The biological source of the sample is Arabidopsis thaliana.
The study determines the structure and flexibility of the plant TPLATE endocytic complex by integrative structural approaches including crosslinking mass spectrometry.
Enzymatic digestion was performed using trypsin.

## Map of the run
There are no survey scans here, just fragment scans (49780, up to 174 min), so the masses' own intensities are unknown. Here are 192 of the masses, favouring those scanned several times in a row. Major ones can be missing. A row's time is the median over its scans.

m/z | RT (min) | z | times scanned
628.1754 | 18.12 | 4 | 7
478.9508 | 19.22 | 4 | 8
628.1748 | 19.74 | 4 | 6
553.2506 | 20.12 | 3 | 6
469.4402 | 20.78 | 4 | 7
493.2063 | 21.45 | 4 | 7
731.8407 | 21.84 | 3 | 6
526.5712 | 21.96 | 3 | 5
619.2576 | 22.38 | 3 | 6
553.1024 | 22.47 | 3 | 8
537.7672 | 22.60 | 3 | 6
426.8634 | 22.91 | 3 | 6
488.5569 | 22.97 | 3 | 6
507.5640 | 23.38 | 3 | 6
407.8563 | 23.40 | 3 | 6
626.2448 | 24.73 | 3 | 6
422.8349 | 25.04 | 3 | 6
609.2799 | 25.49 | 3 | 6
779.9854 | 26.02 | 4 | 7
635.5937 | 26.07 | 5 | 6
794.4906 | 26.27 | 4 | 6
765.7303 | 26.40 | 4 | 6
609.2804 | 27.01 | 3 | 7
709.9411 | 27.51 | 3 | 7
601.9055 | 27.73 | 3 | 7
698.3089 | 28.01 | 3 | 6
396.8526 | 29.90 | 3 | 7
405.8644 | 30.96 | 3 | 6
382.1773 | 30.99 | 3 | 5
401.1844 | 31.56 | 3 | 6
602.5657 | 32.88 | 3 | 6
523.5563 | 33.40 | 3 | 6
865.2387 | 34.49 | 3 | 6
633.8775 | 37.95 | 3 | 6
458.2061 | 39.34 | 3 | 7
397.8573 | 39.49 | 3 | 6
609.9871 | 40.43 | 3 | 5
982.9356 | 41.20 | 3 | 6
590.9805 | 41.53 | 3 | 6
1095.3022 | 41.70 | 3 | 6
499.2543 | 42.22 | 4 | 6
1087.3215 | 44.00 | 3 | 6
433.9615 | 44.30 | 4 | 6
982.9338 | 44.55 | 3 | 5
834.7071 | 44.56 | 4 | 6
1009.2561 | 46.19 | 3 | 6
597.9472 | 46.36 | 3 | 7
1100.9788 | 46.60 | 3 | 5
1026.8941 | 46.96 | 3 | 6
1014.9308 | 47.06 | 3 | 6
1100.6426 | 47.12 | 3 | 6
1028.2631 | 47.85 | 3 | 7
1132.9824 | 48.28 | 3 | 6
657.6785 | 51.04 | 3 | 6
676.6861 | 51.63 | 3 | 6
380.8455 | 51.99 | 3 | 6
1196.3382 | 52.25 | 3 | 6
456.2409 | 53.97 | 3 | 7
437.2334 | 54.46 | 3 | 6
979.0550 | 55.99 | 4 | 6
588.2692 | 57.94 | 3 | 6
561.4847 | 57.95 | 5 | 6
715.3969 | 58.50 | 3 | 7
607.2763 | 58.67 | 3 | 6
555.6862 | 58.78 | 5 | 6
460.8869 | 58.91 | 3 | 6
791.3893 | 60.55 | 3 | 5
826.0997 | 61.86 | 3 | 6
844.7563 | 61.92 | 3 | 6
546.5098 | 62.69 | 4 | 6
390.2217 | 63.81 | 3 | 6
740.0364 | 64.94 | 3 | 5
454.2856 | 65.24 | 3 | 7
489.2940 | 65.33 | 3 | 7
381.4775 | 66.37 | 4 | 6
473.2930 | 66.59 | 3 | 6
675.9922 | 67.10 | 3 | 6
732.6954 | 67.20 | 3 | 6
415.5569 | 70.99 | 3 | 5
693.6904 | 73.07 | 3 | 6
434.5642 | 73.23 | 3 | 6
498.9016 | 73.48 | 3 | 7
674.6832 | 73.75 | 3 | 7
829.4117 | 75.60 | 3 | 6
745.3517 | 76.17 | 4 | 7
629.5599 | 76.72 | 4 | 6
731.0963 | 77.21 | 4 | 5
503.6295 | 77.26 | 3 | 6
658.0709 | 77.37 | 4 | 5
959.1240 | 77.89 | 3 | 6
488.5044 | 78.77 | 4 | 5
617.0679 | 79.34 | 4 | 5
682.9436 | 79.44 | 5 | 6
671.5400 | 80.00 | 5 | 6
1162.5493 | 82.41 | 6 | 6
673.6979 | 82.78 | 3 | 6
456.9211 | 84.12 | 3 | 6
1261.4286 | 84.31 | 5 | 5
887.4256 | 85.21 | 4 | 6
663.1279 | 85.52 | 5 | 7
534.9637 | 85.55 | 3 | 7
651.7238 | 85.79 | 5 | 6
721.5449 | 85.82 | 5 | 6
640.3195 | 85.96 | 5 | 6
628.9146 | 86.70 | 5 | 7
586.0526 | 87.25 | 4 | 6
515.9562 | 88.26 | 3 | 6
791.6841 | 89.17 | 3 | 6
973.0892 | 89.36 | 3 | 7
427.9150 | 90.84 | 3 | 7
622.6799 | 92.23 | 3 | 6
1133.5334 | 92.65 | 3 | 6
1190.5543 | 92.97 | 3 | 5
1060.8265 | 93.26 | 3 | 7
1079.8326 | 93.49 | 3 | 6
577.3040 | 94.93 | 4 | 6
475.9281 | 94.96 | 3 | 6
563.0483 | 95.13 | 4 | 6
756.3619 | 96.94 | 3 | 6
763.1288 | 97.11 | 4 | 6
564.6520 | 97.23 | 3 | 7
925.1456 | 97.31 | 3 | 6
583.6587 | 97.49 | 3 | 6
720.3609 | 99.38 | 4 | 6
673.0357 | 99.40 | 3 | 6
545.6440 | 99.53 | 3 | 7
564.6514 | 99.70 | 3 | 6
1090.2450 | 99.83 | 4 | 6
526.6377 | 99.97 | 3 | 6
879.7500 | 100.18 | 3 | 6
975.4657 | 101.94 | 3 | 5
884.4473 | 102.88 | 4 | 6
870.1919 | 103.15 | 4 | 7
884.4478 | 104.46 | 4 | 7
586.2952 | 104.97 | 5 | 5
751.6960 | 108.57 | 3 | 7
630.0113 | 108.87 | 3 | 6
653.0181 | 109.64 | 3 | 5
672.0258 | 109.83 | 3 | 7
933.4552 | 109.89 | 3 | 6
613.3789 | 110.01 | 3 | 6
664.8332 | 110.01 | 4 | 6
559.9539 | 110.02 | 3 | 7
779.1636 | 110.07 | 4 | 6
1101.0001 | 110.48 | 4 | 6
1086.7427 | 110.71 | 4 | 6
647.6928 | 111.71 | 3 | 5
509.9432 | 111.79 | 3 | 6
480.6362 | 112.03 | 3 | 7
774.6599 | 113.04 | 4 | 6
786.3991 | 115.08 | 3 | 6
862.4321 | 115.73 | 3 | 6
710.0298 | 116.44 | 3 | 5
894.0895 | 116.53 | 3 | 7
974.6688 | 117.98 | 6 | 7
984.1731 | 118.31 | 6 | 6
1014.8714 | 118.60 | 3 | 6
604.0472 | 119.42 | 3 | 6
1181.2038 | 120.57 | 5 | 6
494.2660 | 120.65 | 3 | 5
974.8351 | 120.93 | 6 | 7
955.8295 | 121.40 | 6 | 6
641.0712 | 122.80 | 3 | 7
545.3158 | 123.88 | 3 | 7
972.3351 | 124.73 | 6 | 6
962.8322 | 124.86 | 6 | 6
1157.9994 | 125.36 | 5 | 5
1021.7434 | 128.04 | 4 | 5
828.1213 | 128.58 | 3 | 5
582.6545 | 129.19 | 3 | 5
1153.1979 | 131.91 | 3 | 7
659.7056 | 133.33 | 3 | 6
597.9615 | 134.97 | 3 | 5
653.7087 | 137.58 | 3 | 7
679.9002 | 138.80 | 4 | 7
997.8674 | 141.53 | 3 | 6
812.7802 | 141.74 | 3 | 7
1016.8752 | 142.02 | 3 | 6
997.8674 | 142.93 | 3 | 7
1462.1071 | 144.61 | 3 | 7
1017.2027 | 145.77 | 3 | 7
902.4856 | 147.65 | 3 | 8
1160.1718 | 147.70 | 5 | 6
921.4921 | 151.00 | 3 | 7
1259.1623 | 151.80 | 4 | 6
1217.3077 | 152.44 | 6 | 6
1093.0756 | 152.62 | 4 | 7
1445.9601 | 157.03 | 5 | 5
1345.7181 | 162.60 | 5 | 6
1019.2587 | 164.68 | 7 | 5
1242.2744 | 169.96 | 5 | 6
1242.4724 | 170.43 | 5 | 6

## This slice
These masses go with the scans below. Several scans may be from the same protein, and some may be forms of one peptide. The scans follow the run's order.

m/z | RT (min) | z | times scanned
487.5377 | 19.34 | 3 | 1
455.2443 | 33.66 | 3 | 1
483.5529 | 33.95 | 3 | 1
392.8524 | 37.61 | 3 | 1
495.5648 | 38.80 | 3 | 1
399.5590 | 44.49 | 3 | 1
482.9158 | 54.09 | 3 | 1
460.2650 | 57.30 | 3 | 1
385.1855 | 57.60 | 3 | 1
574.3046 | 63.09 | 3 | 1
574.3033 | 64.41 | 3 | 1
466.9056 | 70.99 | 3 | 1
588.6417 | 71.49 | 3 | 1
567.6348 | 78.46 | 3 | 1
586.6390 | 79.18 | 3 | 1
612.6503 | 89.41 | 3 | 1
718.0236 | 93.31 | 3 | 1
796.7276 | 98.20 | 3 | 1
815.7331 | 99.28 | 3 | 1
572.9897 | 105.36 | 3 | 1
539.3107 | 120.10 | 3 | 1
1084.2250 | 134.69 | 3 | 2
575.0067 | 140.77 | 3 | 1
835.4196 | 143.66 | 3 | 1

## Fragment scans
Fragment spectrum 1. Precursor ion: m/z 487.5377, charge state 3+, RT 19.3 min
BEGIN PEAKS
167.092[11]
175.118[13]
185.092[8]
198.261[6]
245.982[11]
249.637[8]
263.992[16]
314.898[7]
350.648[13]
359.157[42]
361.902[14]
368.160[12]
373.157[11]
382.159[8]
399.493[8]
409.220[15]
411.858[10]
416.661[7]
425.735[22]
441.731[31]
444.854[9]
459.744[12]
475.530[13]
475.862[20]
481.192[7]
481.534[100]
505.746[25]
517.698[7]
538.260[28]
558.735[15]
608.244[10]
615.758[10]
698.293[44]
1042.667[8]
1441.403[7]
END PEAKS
Explained peaks:
175.118	y1
409.220	y3
538.260	y4
698.293	y5
558.735	y8++
615.758	y9++
382.159	b6++
608.244	b5-H2O
373.157	b6-H2O++
481.534	p-H2O+++
Likeliest peptide: ETNH[Carbamidomethyl]SHC[Carbamidomethyl]EYAR
Match confidence: 0.60
Other contenders: ETNHSH[Carbamidomethyl]C[Carbamidomethyl]EYAR - 0.15; anything else - 0.25
From: Acetyl-CoA carboxylase 2 (ACC2, F4I1L3), if the peptide is right

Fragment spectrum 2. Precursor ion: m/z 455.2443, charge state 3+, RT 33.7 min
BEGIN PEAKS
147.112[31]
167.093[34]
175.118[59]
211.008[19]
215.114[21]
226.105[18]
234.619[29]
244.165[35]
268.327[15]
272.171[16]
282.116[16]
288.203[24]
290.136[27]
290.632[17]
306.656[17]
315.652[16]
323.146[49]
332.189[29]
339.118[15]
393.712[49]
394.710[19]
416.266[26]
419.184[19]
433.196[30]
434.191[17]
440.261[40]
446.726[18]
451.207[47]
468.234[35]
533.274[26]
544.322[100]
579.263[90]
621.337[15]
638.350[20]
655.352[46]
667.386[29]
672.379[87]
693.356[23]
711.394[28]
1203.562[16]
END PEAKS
Explained peaks:
175.118	y1
288.203	y2
416.266	y3
544.322	y4
672.379	y5
323.146	b2
451.207	b3
226.105	b3++
579.263	b4
290.136	b4++
655.352	y5-NH3
433.196	b3-H2O
167.093	a1
Likeliest peptide: [Carbamidomethyl]-HQQQLQQQLR
Match confidence: 0.50
Other contenders: H[Carbamidomethyl]QQQLQQQLR - 0.20; anything else - 0.30
From: hypothetical protein (AT9943_LOCUS23146, A0A7G2FJ62), if the peptide is right

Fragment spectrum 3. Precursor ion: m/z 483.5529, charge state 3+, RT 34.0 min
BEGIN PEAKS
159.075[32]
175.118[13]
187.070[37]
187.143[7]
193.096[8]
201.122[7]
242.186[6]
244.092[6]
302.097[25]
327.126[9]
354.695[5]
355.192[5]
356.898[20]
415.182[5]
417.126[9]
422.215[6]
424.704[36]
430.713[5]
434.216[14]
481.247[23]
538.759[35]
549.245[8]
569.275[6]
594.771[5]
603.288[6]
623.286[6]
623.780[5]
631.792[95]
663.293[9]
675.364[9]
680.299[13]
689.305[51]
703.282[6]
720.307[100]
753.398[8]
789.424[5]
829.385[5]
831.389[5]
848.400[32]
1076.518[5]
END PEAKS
Explained peaks:
175.118	y1
434.216	y3
549.245	y4
663.293	y5
720.307	y6
848.400	y7
424.704	y7++
481.247	y8++
1076.518	y9
538.759	y9++
603.288	y10++
631.792	y11++
689.305	y12++
187.070	b2
244.092	b3
703.282	y6-NH3
594.771	y10-NH3++
623.286	y11-NH3++
680.299	y12-H2O++
159.075	a2
242.186	internal LK
302.097	internal DGE
415.182	internal GEDL
417.126	internal DGED
Likeliest peptide: ADGEDLKGNDC[Carbamidomethyl]VR
Match confidence: 0.99
Other contenders: nothing close
From: Protein RRC1 (RRC1, Q9C5J3)

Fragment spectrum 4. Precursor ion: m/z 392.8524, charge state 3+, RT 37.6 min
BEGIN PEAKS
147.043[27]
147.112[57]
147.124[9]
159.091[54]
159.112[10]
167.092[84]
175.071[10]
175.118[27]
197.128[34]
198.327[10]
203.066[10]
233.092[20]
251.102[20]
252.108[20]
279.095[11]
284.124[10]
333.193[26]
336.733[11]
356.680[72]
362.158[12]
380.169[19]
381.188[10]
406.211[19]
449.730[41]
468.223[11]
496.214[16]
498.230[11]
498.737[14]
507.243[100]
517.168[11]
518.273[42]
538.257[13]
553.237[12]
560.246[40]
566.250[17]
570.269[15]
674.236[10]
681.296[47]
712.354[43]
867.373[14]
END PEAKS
Explained peaks:
147.112	y1
333.193	y2
518.273	y4
712.354	y5
356.680	y5++
406.211	y6++
449.730	y7++
507.243	y8++
279.095	b2
498.230	y8-H2O++
498.737	y8-NH3++
251.102	a2
175.071	internal DS-CO
203.066	internal DS
252.108	internal H[Carbamidomethyl]G
380.169	internal H[Carbamidomethyl]GQ
381.188	internal SVH[Carbamidomethyl]
496.214	internal DSVH[Carbamidomethyl]
566.250	internal H[Carbamidomethyl]GQW
159.091	W immonium
Likeliest peptide: YDSVH[Carbamidomethyl]GQWK
Match confidence: 0.75
Other contenders: anything else - 0.25
From: Glyceraldehyde-3-phosphate dehydrogenase GAPC1, cytosolic (GAPC1, P25858) (or a close relative), if the peptide is right

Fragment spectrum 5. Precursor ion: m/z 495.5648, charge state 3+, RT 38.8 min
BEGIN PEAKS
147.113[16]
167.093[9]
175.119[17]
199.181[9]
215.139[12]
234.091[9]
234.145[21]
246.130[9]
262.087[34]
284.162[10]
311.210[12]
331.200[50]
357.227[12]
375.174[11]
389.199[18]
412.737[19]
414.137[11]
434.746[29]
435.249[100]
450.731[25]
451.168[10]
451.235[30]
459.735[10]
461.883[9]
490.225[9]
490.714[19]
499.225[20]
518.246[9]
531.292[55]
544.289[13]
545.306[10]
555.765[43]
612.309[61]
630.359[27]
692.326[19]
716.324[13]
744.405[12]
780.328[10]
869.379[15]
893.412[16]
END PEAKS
Explained peaks:
147.113	y1
234.145	y2
331.200	y3
869.379	y7
499.225	y8++
555.765	y9++
612.309	y10++
692.326	y11++
461.883	y11+++
262.087	b2
375.174	b3
490.225	y8-H2O++
490.714	y8-NH3++
234.091	a2
Likeliest peptide: TC[Carbamidomethyl]LLQNDH[Carbamidomethyl]DPSK
Match confidence: 0.60
Other contenders: TC[Carbamidomethyl]LLQND[Carbamidomethyl]HDPSK - 0.10; TC[Carbamidomethyl]LLQNDHD[Carbamidomethyl]PSK - 0.05; anything else - 0.25
From: Acetyl-CoA carboxylase 2 (ACC2, F4I1L3) (or a close relative), if the peptide is right

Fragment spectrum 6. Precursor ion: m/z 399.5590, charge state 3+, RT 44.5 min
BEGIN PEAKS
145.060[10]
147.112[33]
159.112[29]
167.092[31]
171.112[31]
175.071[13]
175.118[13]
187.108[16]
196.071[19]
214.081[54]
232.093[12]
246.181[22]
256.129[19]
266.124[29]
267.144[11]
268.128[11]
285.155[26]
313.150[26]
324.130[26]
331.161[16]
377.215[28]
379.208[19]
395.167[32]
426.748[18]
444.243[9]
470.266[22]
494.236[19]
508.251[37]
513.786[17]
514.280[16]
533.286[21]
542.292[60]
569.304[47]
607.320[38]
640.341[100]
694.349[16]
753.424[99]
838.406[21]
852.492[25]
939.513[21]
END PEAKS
Explained peaks:
147.112	y1
246.181	y2
569.304	y4
285.155	y4++
640.341	y5
753.424	y6
377.215	y6++
852.492	y7
426.748	y7++
470.266	y8++
513.786	y9++
542.292	y10++
171.112	b2
444.243	b5
533.286	y10-H2O++
145.060	internal GS
159.112	internal SV-CO
175.071	internal SS
187.108	internal SV
214.081	internal GSS-H2O
232.093	internal GSS
266.124	internal AH[Carbamidomethyl]
324.130	internal H[Carbamidomethyl]E
331.161	internal GSSV
379.208	internal IAH[Carbamidomethyl]
395.167	internal AH[Carbamidomethyl]E
494.236	internal AH[Carbamidomethyl]EV
508.251	internal IAH[Carbamidomethyl]E
Likeliest peptide: IGSSVIAH[Carbamidomethyl]EVK
Match confidence: 0.60
Other contenders: IGSSVIAHE[Carbamidomethyl]VK - 0.15; anything else - 0.25
From: Acetyl-CoA carboxylase 2 (ACC2, F4I1L3) (or a close relative), if the peptide is right

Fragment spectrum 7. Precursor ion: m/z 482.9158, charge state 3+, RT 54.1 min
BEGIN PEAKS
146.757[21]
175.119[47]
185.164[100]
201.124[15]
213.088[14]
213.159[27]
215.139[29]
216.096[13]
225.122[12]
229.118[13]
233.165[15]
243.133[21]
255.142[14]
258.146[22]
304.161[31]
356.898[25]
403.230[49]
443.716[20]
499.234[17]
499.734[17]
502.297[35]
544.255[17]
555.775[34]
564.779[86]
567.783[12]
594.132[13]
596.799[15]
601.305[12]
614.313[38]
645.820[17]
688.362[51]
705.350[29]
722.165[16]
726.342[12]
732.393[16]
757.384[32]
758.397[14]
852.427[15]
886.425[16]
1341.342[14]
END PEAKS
Explained peaks: none made
Likeliest peptide: unidentified

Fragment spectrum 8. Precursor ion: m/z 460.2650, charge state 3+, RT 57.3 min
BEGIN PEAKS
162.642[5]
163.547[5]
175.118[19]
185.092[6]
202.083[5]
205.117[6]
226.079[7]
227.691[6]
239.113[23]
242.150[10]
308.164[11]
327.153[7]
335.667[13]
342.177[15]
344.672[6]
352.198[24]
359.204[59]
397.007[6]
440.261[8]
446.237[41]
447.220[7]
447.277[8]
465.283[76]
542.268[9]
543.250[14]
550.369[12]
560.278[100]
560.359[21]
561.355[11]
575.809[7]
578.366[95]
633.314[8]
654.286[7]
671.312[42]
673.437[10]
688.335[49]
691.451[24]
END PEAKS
Explained peaks:
175.118	y1
359.204	y3
446.237	y4
560.278	y5
688.335	y6
344.672	y6++
239.113	b2
352.198	b3
465.283	b4
578.366	b5
691.451	b6
342.177	y3-NH3
542.268	y5-H2O
543.250	y5-NH3
671.312	y6-NH3
335.667	y6-H2O++
560.359	b5-H2O
673.437	b6-H2O
550.369	a5
185.092	internal SP
202.083	internal NS
242.150	internal LQ
Likeliest peptide: HTIILLQNSPSR
Match confidence: 0.99
Other contenders: nothing close
From: Enhancer of rudimentary homolog (At5g10810, Q96319)

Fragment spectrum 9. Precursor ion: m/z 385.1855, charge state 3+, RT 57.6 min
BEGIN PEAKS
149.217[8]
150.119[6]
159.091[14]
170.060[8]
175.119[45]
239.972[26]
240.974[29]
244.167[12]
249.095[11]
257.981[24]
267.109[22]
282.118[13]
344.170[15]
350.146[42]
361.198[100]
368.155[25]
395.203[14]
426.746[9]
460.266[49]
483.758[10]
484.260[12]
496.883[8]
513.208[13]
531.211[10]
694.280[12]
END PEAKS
Explained peaks:
175.119	y1
361.198	y2
460.266	y3
267.109	b2
368.155	b3
531.211	b4
694.280	b5
344.170	y2-NH3
249.095	b2-H2O
350.146	b3-H2O
513.208	b4-H2O
159.091	W immonium
Likeliest peptide: EHTYYVWR
Match confidence: 0.99
Other contenders: nothing close
From: Protein RRC1 (RRC1, Q9C5J3) (or a close relative)

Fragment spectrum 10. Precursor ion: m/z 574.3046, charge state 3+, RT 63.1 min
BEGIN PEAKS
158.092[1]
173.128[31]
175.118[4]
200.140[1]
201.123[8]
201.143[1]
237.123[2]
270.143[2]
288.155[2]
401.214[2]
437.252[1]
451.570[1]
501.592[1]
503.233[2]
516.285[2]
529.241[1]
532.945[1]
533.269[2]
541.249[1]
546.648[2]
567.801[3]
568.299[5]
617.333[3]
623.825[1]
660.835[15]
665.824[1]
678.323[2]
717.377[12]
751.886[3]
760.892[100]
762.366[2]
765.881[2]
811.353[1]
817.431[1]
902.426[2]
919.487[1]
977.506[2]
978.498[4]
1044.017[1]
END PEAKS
Explained peaks:
175.118	y1
516.285	y4
617.333	y5
978.498	y8
567.801	y9++
660.835	y10++
717.377	y11++
760.892	y12++
817.431	y13++
201.123	b2
288.155	b3
158.092	y1-NH3
751.886	y12-H2O++
270.143	b3-H2O
173.128	a2
568.299	p-H2O+++
Likeliest peptide: SLSIE[Carbamidomethyl]RPTYTNLNR
Match confidence: 0.90
Other contenders: nothing close
From: Tubulin alpha-2 chain (TUBA2, B9DGT7)

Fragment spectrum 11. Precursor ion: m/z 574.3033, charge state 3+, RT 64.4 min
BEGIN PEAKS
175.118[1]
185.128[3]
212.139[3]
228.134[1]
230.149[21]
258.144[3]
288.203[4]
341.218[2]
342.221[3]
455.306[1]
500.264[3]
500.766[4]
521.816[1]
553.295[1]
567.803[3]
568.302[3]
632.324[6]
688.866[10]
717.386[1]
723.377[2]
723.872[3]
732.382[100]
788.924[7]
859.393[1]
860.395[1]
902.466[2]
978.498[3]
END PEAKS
Same precursor as scan 10. A modification may sit on another residue here, which would move the fragments between the two sites. The peaks in common include scan 10's y1, y8 and y9++.
Explained peaks:
175.118	y1
978.498	y8
567.803	y9++
632.324	y10++
688.866	y11++
732.382	y12++
788.924	y13++
258.144	b2
723.377	y12-H2O++
723.872	y12-NH3++
230.149	a2
568.302	p-H2O+++
228.134	internal NL
Likeliest peptide: [Carbamidomethyl]-SLSIERPTYTNLNR
Match confidence: 0.85
Other contenders: anything else - 0.15
From: Tubulin alpha-2 chain (TUBA2, B9DGT7)

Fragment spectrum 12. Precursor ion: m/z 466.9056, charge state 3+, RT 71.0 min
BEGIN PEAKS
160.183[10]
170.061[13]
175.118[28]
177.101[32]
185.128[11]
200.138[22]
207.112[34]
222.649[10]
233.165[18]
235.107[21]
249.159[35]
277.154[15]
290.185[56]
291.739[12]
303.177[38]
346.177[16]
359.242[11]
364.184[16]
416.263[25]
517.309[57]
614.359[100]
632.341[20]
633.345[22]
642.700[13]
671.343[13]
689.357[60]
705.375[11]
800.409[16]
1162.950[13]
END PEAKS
Explained peaks:
175.118	y1
303.177	y2
416.263	y3
517.309	y4
632.341	y5
689.357	y6
277.154	b2
364.184	b3
671.343	y6-H2O
346.177	b3-H2O
249.159	a2
207.112	internal SF-CO
235.107	internal SF
Likeliest peptide: LYSFAQGDTLQR
Match confidence: 0.99
Other contenders: nothing close
From: Protein RRC1 (RRC1, Q9C5J3) (or a close relative)

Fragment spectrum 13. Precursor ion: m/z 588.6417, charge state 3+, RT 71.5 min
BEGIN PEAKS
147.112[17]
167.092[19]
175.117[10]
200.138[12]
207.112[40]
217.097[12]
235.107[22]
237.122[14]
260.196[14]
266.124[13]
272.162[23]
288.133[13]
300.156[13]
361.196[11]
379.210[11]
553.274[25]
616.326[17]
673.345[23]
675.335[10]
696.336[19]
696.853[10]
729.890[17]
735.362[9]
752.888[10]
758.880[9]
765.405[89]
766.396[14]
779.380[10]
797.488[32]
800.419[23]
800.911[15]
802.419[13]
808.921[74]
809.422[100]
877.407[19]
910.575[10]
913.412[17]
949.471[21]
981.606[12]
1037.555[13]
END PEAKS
Explained peaks:
147.112	y1
260.196	y2
1037.555	y9
616.326	y10++
673.345	y11++
729.890	y12++
765.405	y13++
808.921	y14++
235.107	b2
217.097	b2-H2O
288.133	b3-H2O
207.112	a2
272.162	internal SAL
809.422	y14++ isotope
Likeliest peptide: FSALNH[Carbamidomethyl]TNYSQLALK
Match confidence: 0.90
Other contenders: nothing close
From: Acetyl-CoA carboxylase 2 (ACC2, F4I1L3)

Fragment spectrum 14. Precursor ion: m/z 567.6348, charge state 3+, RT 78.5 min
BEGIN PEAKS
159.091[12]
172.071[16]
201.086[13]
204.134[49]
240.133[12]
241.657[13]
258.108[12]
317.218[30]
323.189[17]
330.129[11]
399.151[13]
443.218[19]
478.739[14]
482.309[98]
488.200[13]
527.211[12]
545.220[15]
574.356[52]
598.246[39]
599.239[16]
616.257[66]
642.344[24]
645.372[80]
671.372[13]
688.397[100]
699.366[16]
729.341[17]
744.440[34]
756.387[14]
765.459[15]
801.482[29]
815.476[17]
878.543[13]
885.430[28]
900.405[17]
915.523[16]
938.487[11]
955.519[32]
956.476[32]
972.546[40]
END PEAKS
Explained peaks:
204.134	y2
317.218	y3
574.356	y6
688.397	y7
801.482	y8
915.523	y9
972.546	y10
545.220	b5
616.257	b6
729.341	b7
900.405	b9
671.372	y7-NH3
955.519	y10-NH3
699.366	y14-NH3++
399.151	b4-NH3
527.211	b5-H2O
598.246	b6-H2O
172.071	internal GN
201.086	internal AE
330.129	internal AEE
Likeliest peptide: QSAEEAIGNLNGTVIGK
Match confidence: 0.99
Other contenders: nothing close
From: Polyadenylate-binding protein RBP47A (RBP47A, F4I3B3)

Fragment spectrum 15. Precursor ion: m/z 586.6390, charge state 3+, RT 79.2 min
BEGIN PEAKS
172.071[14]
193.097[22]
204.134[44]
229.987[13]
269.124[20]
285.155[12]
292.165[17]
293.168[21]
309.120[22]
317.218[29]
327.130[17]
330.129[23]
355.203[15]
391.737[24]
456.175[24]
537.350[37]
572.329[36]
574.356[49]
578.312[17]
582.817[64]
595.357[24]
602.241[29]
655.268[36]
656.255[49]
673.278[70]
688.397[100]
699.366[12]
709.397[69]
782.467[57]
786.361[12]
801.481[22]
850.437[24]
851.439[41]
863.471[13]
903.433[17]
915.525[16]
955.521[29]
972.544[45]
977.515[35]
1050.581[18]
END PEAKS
Explained peaks:
204.134	y2
317.218	y3
574.356	y6
688.397	y7
801.481	y8
915.525	y9
972.544	y10
602.241	b5
673.278	b6
786.361	b7
955.521	y10-NH3
269.124	b3-H2O
456.175	b4-NH3
655.268	b6-H2O
656.255	b6-NH3
172.071	internal GN
285.155	internal IGN
Likeliest peptide: QSAE[Carbamidomethyl]EAIGNLNGTVIGK
Match confidence: 0.30
Other contenders: [Carbamidomethyl]-QSAEEAIGNLNGTVIGK - 0.25; QSAEE[Carbamidomethyl]AIGNLNGTVIGK - 0.05; anything else - 0.40
From: Polyadenylate-binding protein RBP47A (RBP47A, F4I3B3), if the peptide is right

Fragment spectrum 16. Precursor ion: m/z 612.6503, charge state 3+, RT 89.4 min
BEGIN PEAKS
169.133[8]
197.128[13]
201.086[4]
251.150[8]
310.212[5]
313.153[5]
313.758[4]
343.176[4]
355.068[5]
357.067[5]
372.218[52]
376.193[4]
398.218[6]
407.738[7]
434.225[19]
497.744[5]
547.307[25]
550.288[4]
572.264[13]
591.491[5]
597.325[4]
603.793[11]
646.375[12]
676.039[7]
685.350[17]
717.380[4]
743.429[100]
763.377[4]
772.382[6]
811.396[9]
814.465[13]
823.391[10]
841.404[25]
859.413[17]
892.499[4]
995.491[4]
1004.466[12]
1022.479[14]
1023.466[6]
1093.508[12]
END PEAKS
Explained peaks: none made
Likeliest peptide: none found

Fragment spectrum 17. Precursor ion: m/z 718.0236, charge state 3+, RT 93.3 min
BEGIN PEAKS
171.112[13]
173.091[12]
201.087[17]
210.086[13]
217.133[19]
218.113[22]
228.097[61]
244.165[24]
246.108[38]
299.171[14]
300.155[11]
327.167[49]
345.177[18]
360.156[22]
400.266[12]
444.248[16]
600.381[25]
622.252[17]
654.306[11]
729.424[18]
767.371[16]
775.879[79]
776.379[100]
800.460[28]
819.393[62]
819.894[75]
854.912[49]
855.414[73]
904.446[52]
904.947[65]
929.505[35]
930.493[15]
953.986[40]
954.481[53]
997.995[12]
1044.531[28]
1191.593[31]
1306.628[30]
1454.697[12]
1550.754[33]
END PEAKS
Explained peaks:
244.165	y2
400.266	y3
600.381	y5
729.424	y6
800.460	y7
929.505	y8
1044.531	y9
1191.593	y10
1306.628	y11
1550.754	y13
775.879	y13++
819.393	y14++
854.912	y15++
904.446	y16++
953.986	y17++
246.108	b2
345.177	b3
444.248	b4
767.371	y13-NH3++
228.097	b2-H2O
327.167	b3-H2O
218.113	a2
171.112	internal VA
173.091	internal EA-CO
201.087	internal EA
360.156	internal PFD
622.252	internal PFDFD
776.379	y13++ isotope
819.894	y14++ isotope
855.414	y15++ isotope
904.947	y16++ isotope
954.481	y17++ isotope
Likeliest peptide: [Carbamidomethyl]-TSVVASPFDFDEAESLRPK
Match confidence: 0.65
Other contenders: anything else - 0.35
From: Acetyl-CoA carboxylase 2 (ACC2, F4I1L3), if the peptide is right

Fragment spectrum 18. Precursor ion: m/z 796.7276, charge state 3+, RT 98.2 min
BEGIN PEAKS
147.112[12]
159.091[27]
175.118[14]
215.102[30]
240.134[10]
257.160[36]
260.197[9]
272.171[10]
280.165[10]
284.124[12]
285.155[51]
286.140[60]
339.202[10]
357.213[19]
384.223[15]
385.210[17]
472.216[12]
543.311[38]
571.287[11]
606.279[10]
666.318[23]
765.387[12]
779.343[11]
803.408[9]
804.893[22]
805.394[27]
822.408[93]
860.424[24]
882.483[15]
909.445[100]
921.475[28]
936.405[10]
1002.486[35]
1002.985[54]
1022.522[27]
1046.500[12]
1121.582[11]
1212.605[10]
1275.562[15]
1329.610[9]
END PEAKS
Explained peaks:
147.112	y1
260.197	y2
543.311	y5
882.483	y8
1212.605	y11
909.445	y17++
1002.486	y18++
215.102	b2
286.140	b3
385.210	b4
571.287	b5
384.223	y7-H2O++
357.213	a4
284.124	internal PDA
472.216	internal DAVW
606.279	internal PGWGHA
159.091	W immonium
1002.985	y18++ isotope
Likeliest peptide: VDAVWPGWGHASENPELPDALK
Match confidence: 0.90
Other contenders: nothing close
From: Acetyl-CoA carboxylase 2 (ACC2, F4I1L3)

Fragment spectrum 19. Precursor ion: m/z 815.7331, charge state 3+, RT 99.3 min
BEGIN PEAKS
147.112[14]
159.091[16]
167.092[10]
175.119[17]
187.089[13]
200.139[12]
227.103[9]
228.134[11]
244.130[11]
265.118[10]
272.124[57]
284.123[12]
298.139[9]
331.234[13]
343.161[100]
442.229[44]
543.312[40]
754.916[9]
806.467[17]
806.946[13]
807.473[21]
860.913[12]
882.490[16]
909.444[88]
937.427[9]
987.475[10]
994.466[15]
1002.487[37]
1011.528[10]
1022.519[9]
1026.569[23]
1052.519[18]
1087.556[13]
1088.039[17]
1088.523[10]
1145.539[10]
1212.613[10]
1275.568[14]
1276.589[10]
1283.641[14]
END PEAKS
Relative to scan 18, this peptide measures about 57.02 Da heavier. Shared peaks include scan 18's y1, y5, y8, y11, y17++ and y18++. Shifted by that mass: that scan's b2 to 272.124, b3 to 343.161, b4 to 442.229.
Explained peaks:
147.112	y1
331.234	y3
543.312	y5
882.490	y8
1212.613	y11
1283.641	y12
860.913	y16++
909.444	y17++
1002.487	y18++
1087.556	y20++
272.124	b2
343.161	b3
442.229	b4
244.130	a2
227.103	internal PE
284.123	internal PDA
159.091	W immonium
Likeliest peptide: [Carbamidomethyl]-VDAVWPGWGHASENPELPDALK
Match confidence: 0.70
Other contenders: anything else - 0.30
From: Acetyl-CoA carboxylase 2 (ACC2, F4I1L3), if the peptide is right

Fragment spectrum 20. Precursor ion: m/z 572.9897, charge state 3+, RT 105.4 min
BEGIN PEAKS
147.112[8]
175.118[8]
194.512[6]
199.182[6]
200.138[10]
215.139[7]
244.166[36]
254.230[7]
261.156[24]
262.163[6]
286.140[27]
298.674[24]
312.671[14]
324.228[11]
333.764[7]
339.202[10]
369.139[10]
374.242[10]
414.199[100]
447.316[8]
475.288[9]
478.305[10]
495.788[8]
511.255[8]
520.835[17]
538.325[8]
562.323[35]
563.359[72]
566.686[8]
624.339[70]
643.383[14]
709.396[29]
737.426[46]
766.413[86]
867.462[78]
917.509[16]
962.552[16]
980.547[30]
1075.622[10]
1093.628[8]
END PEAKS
Explained peaks:
147.112	y1
261.156	y2
374.242	y3
475.288	y4
562.323	y5
709.396	y6
766.413	y7
867.462	y8
980.547	y9
1093.628	y10
286.140	b2
414.199	b3
511.255	b4
624.339	b5
737.426	b6
962.552	y9-H2O
1075.622	y10-H2O
643.383	y12-H2O++
215.139	internal LT
324.228	internal PII
339.202	internal QPI
Likeliest peptide: [Carbamidomethyl]-LDQPIILTGFSTLNK
Match confidence: 0.70
Other contenders: anything else - 0.30
From: Acetyl-CoA carboxylase 2 (ACC2, F4I1L3) (or a close relative), if the peptide is right

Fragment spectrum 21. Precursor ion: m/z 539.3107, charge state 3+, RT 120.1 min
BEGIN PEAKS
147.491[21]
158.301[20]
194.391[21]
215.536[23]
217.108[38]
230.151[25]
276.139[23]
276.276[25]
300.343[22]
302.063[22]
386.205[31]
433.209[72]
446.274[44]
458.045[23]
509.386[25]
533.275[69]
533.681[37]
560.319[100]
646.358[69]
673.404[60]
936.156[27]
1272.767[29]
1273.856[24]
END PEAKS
Explained peaks:
446.274	y4
560.319	y5
673.404	y6
386.205	b3
533.275	b4
646.358	b5
230.151	a2
Likeliest peptide: [Carbamidomethyl]-SLQFLPSIINASLR
Match confidence: 0.35
Other contenders: anything else - 0.65
From: Acetyl-CoA carboxylase 2 (ACC2, F4I1L3), if the peptide is right

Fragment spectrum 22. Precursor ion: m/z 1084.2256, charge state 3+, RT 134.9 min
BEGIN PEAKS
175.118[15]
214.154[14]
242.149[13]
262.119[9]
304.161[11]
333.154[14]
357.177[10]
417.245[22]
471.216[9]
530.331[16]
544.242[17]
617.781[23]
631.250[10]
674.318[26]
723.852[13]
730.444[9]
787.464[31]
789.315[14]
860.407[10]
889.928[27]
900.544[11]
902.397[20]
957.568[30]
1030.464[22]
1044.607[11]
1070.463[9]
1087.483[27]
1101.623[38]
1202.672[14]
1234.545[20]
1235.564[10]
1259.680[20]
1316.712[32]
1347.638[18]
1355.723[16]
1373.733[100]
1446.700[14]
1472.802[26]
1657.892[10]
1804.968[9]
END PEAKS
Explained peaks:
175.118	y1
304.161	y2
417.245	y3
530.331	y4
730.444	y6
787.464	y7
900.544	y8
957.568	y9
1044.607	y10
1101.623	y11
1202.672	y12
1259.680	y13
1316.712	y14
1373.733	y15
1472.802	y16
1657.892	y18
1804.968	y19
242.149	b2
357.177	b3
471.216	b4
631.250	b5
789.315	b7
902.397	b8
1030.464	b9
1087.483	b10
1234.545	b11
1347.638	b12
1446.700	b13
1355.723	y15-H2O
1070.463	b10-NH3
214.154	a2
262.119	internal FN
333.154	internal QGF
Likeliest peptide: [Carbamidomethyl]-LADNC[Carbamidomethyl]TGLQGFLVFNAVGGGTGSGLGSLLLER
Match confidence: 0.60
Other contenders: anything else - 0.40
From: Tubulin alpha-2 chain (TUBA2, B9DGT7) (or a close relative), if the peptide is right

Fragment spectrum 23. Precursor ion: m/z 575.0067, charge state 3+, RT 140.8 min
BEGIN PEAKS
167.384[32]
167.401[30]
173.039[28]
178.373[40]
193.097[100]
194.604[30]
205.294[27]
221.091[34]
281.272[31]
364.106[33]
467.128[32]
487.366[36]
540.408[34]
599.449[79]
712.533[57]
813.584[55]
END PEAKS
Explained peaks:
599.449	y5
712.533	y6
813.584	y7
221.091	b2
193.097	a2
Likeliest peptide: GYNSLEVFTILLLLK
Match confidence: 0.90
Other contenders: nothing close
From: Phytochrome-associated serine/threonine-protein phosphatase 1 (FYPP1, Q9SX52) (or a close relative)

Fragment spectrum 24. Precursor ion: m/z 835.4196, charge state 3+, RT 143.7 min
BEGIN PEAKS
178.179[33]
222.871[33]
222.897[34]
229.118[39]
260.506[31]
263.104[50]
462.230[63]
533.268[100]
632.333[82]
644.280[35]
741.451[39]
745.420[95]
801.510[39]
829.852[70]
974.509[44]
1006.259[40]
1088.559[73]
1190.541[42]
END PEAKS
Explained peaks:
462.230	y4
533.268	y5
632.333	y6
745.420	y7
1088.559	y10
229.118	internal VE
263.104	internal DF
Likeliest peptide: EAVEDEAAIDFLLDEVIVAASER
Match confidence: 0.90
Other contenders: nothing close
From: Vacuolar protein sorting-associated protein 51 homolog (VPS51, Q0WQ75)

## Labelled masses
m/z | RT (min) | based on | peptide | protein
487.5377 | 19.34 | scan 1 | ETNH[Carbamidomethyl]SHC[Carbamidomethyl]EYAR (uncertain) | ACC2, if the peptide is right
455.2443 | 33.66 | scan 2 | [Carbamidomethyl]-HQQQLQQQLR (uncertain) | hypothetical protein (A0A7G2FJ62), if the peptide is right
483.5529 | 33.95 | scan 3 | ADGEDLKGNDC[Carbamidomethyl]VR | RRC1
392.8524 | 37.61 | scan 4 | YDSVH[Carbamidomethyl]GQWK (uncertain) | GAPC1 (or a close relative), if the peptide is right
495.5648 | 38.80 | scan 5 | TC[Carbamidomethyl]LLQNDH[Carbamidomethyl]DPSK (uncertain) | ACC2 (or a close relative), if the peptide is right
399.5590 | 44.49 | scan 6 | IGSSVIAH[Carbamidomethyl]EVK (uncertain) | ACC2 (or a close relative), if the peptide is right
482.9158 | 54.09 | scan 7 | no label | -
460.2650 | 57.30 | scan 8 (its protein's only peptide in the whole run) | HTIILLQNSPSR | At5g10810 (rests on one peptide)
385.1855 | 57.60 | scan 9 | EHTYYVWR | RRC1 (or a close relative)
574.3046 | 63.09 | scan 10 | SLSIE[Carbamidomethyl]RPTYTNLNR | TUBA2
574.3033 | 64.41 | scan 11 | [Carbamidomethyl]-SLSIERPTYTNLNR | TUBA2
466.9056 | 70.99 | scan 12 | LYSFAQGDTLQR | RRC1 (or a close relative)
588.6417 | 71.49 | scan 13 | FSALNH[Carbamidomethyl]TNYSQLALK | ACC2
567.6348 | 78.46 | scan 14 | QSAEEAIGNLNGTVIGK | RBP47A
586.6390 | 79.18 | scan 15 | QSAE[Carbamidomethyl]EAIGNLNGTVIGK (only a guess) | RBP47A, if the peptide is right
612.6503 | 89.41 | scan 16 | no label | -
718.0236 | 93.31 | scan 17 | [Carbamidomethyl]-TSVVASPFDFDEAESLRPK (uncertain) | ACC2, if the peptide is right
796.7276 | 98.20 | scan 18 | VDAVWPGWGHASENPELPDALK | ACC2
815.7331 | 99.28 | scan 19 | [Carbamidomethyl]-VDAVWPGWGHASENPELPDALK (uncertain) | ACC2, if the peptide is right
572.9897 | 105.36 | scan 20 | [Carbamidomethyl]-LDQPIILTGFSTLNK (uncertain) | ACC2 (or a close relative), if the peptide is right
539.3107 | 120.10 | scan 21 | [Carbamidomethyl]-SLQFLPSIINASLR (only a guess) | ACC2, if the peptide is right
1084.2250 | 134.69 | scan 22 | [Carbamidomethyl]-LADNC[Carbamidomethyl]TGLQGFLVFNAVGGGTGSGLGSLLLER (uncertain) | TUBA2 (or a close relative), if the peptide is right
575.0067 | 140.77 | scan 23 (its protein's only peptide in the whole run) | GYNSLEVFTILLLLK | FYPP1 (or a close relative) (rests on one peptide)
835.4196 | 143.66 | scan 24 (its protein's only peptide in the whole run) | EAVEDEAAIDFLLDEVIVAASER | VPS51 (rests on one peptide)

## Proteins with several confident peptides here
- Scans 3, 9 and 12: 3 peptides of Protein RRC1 (RRC1, Q9C5J3). These scans cover residues 368-387 and 772-784 of its 946 residues. 2 of the peptides could also come from a close relative.
- Scans 13 and 18: 2 peptides of Acetyl-CoA carboxylase 2 (ACC2, F4I1L3). These scans cover residues 223-244 and 1083-1097 of its 2355 residues. Scans 1, 5, 6, 17, 19, 20 and 21 may belong here too.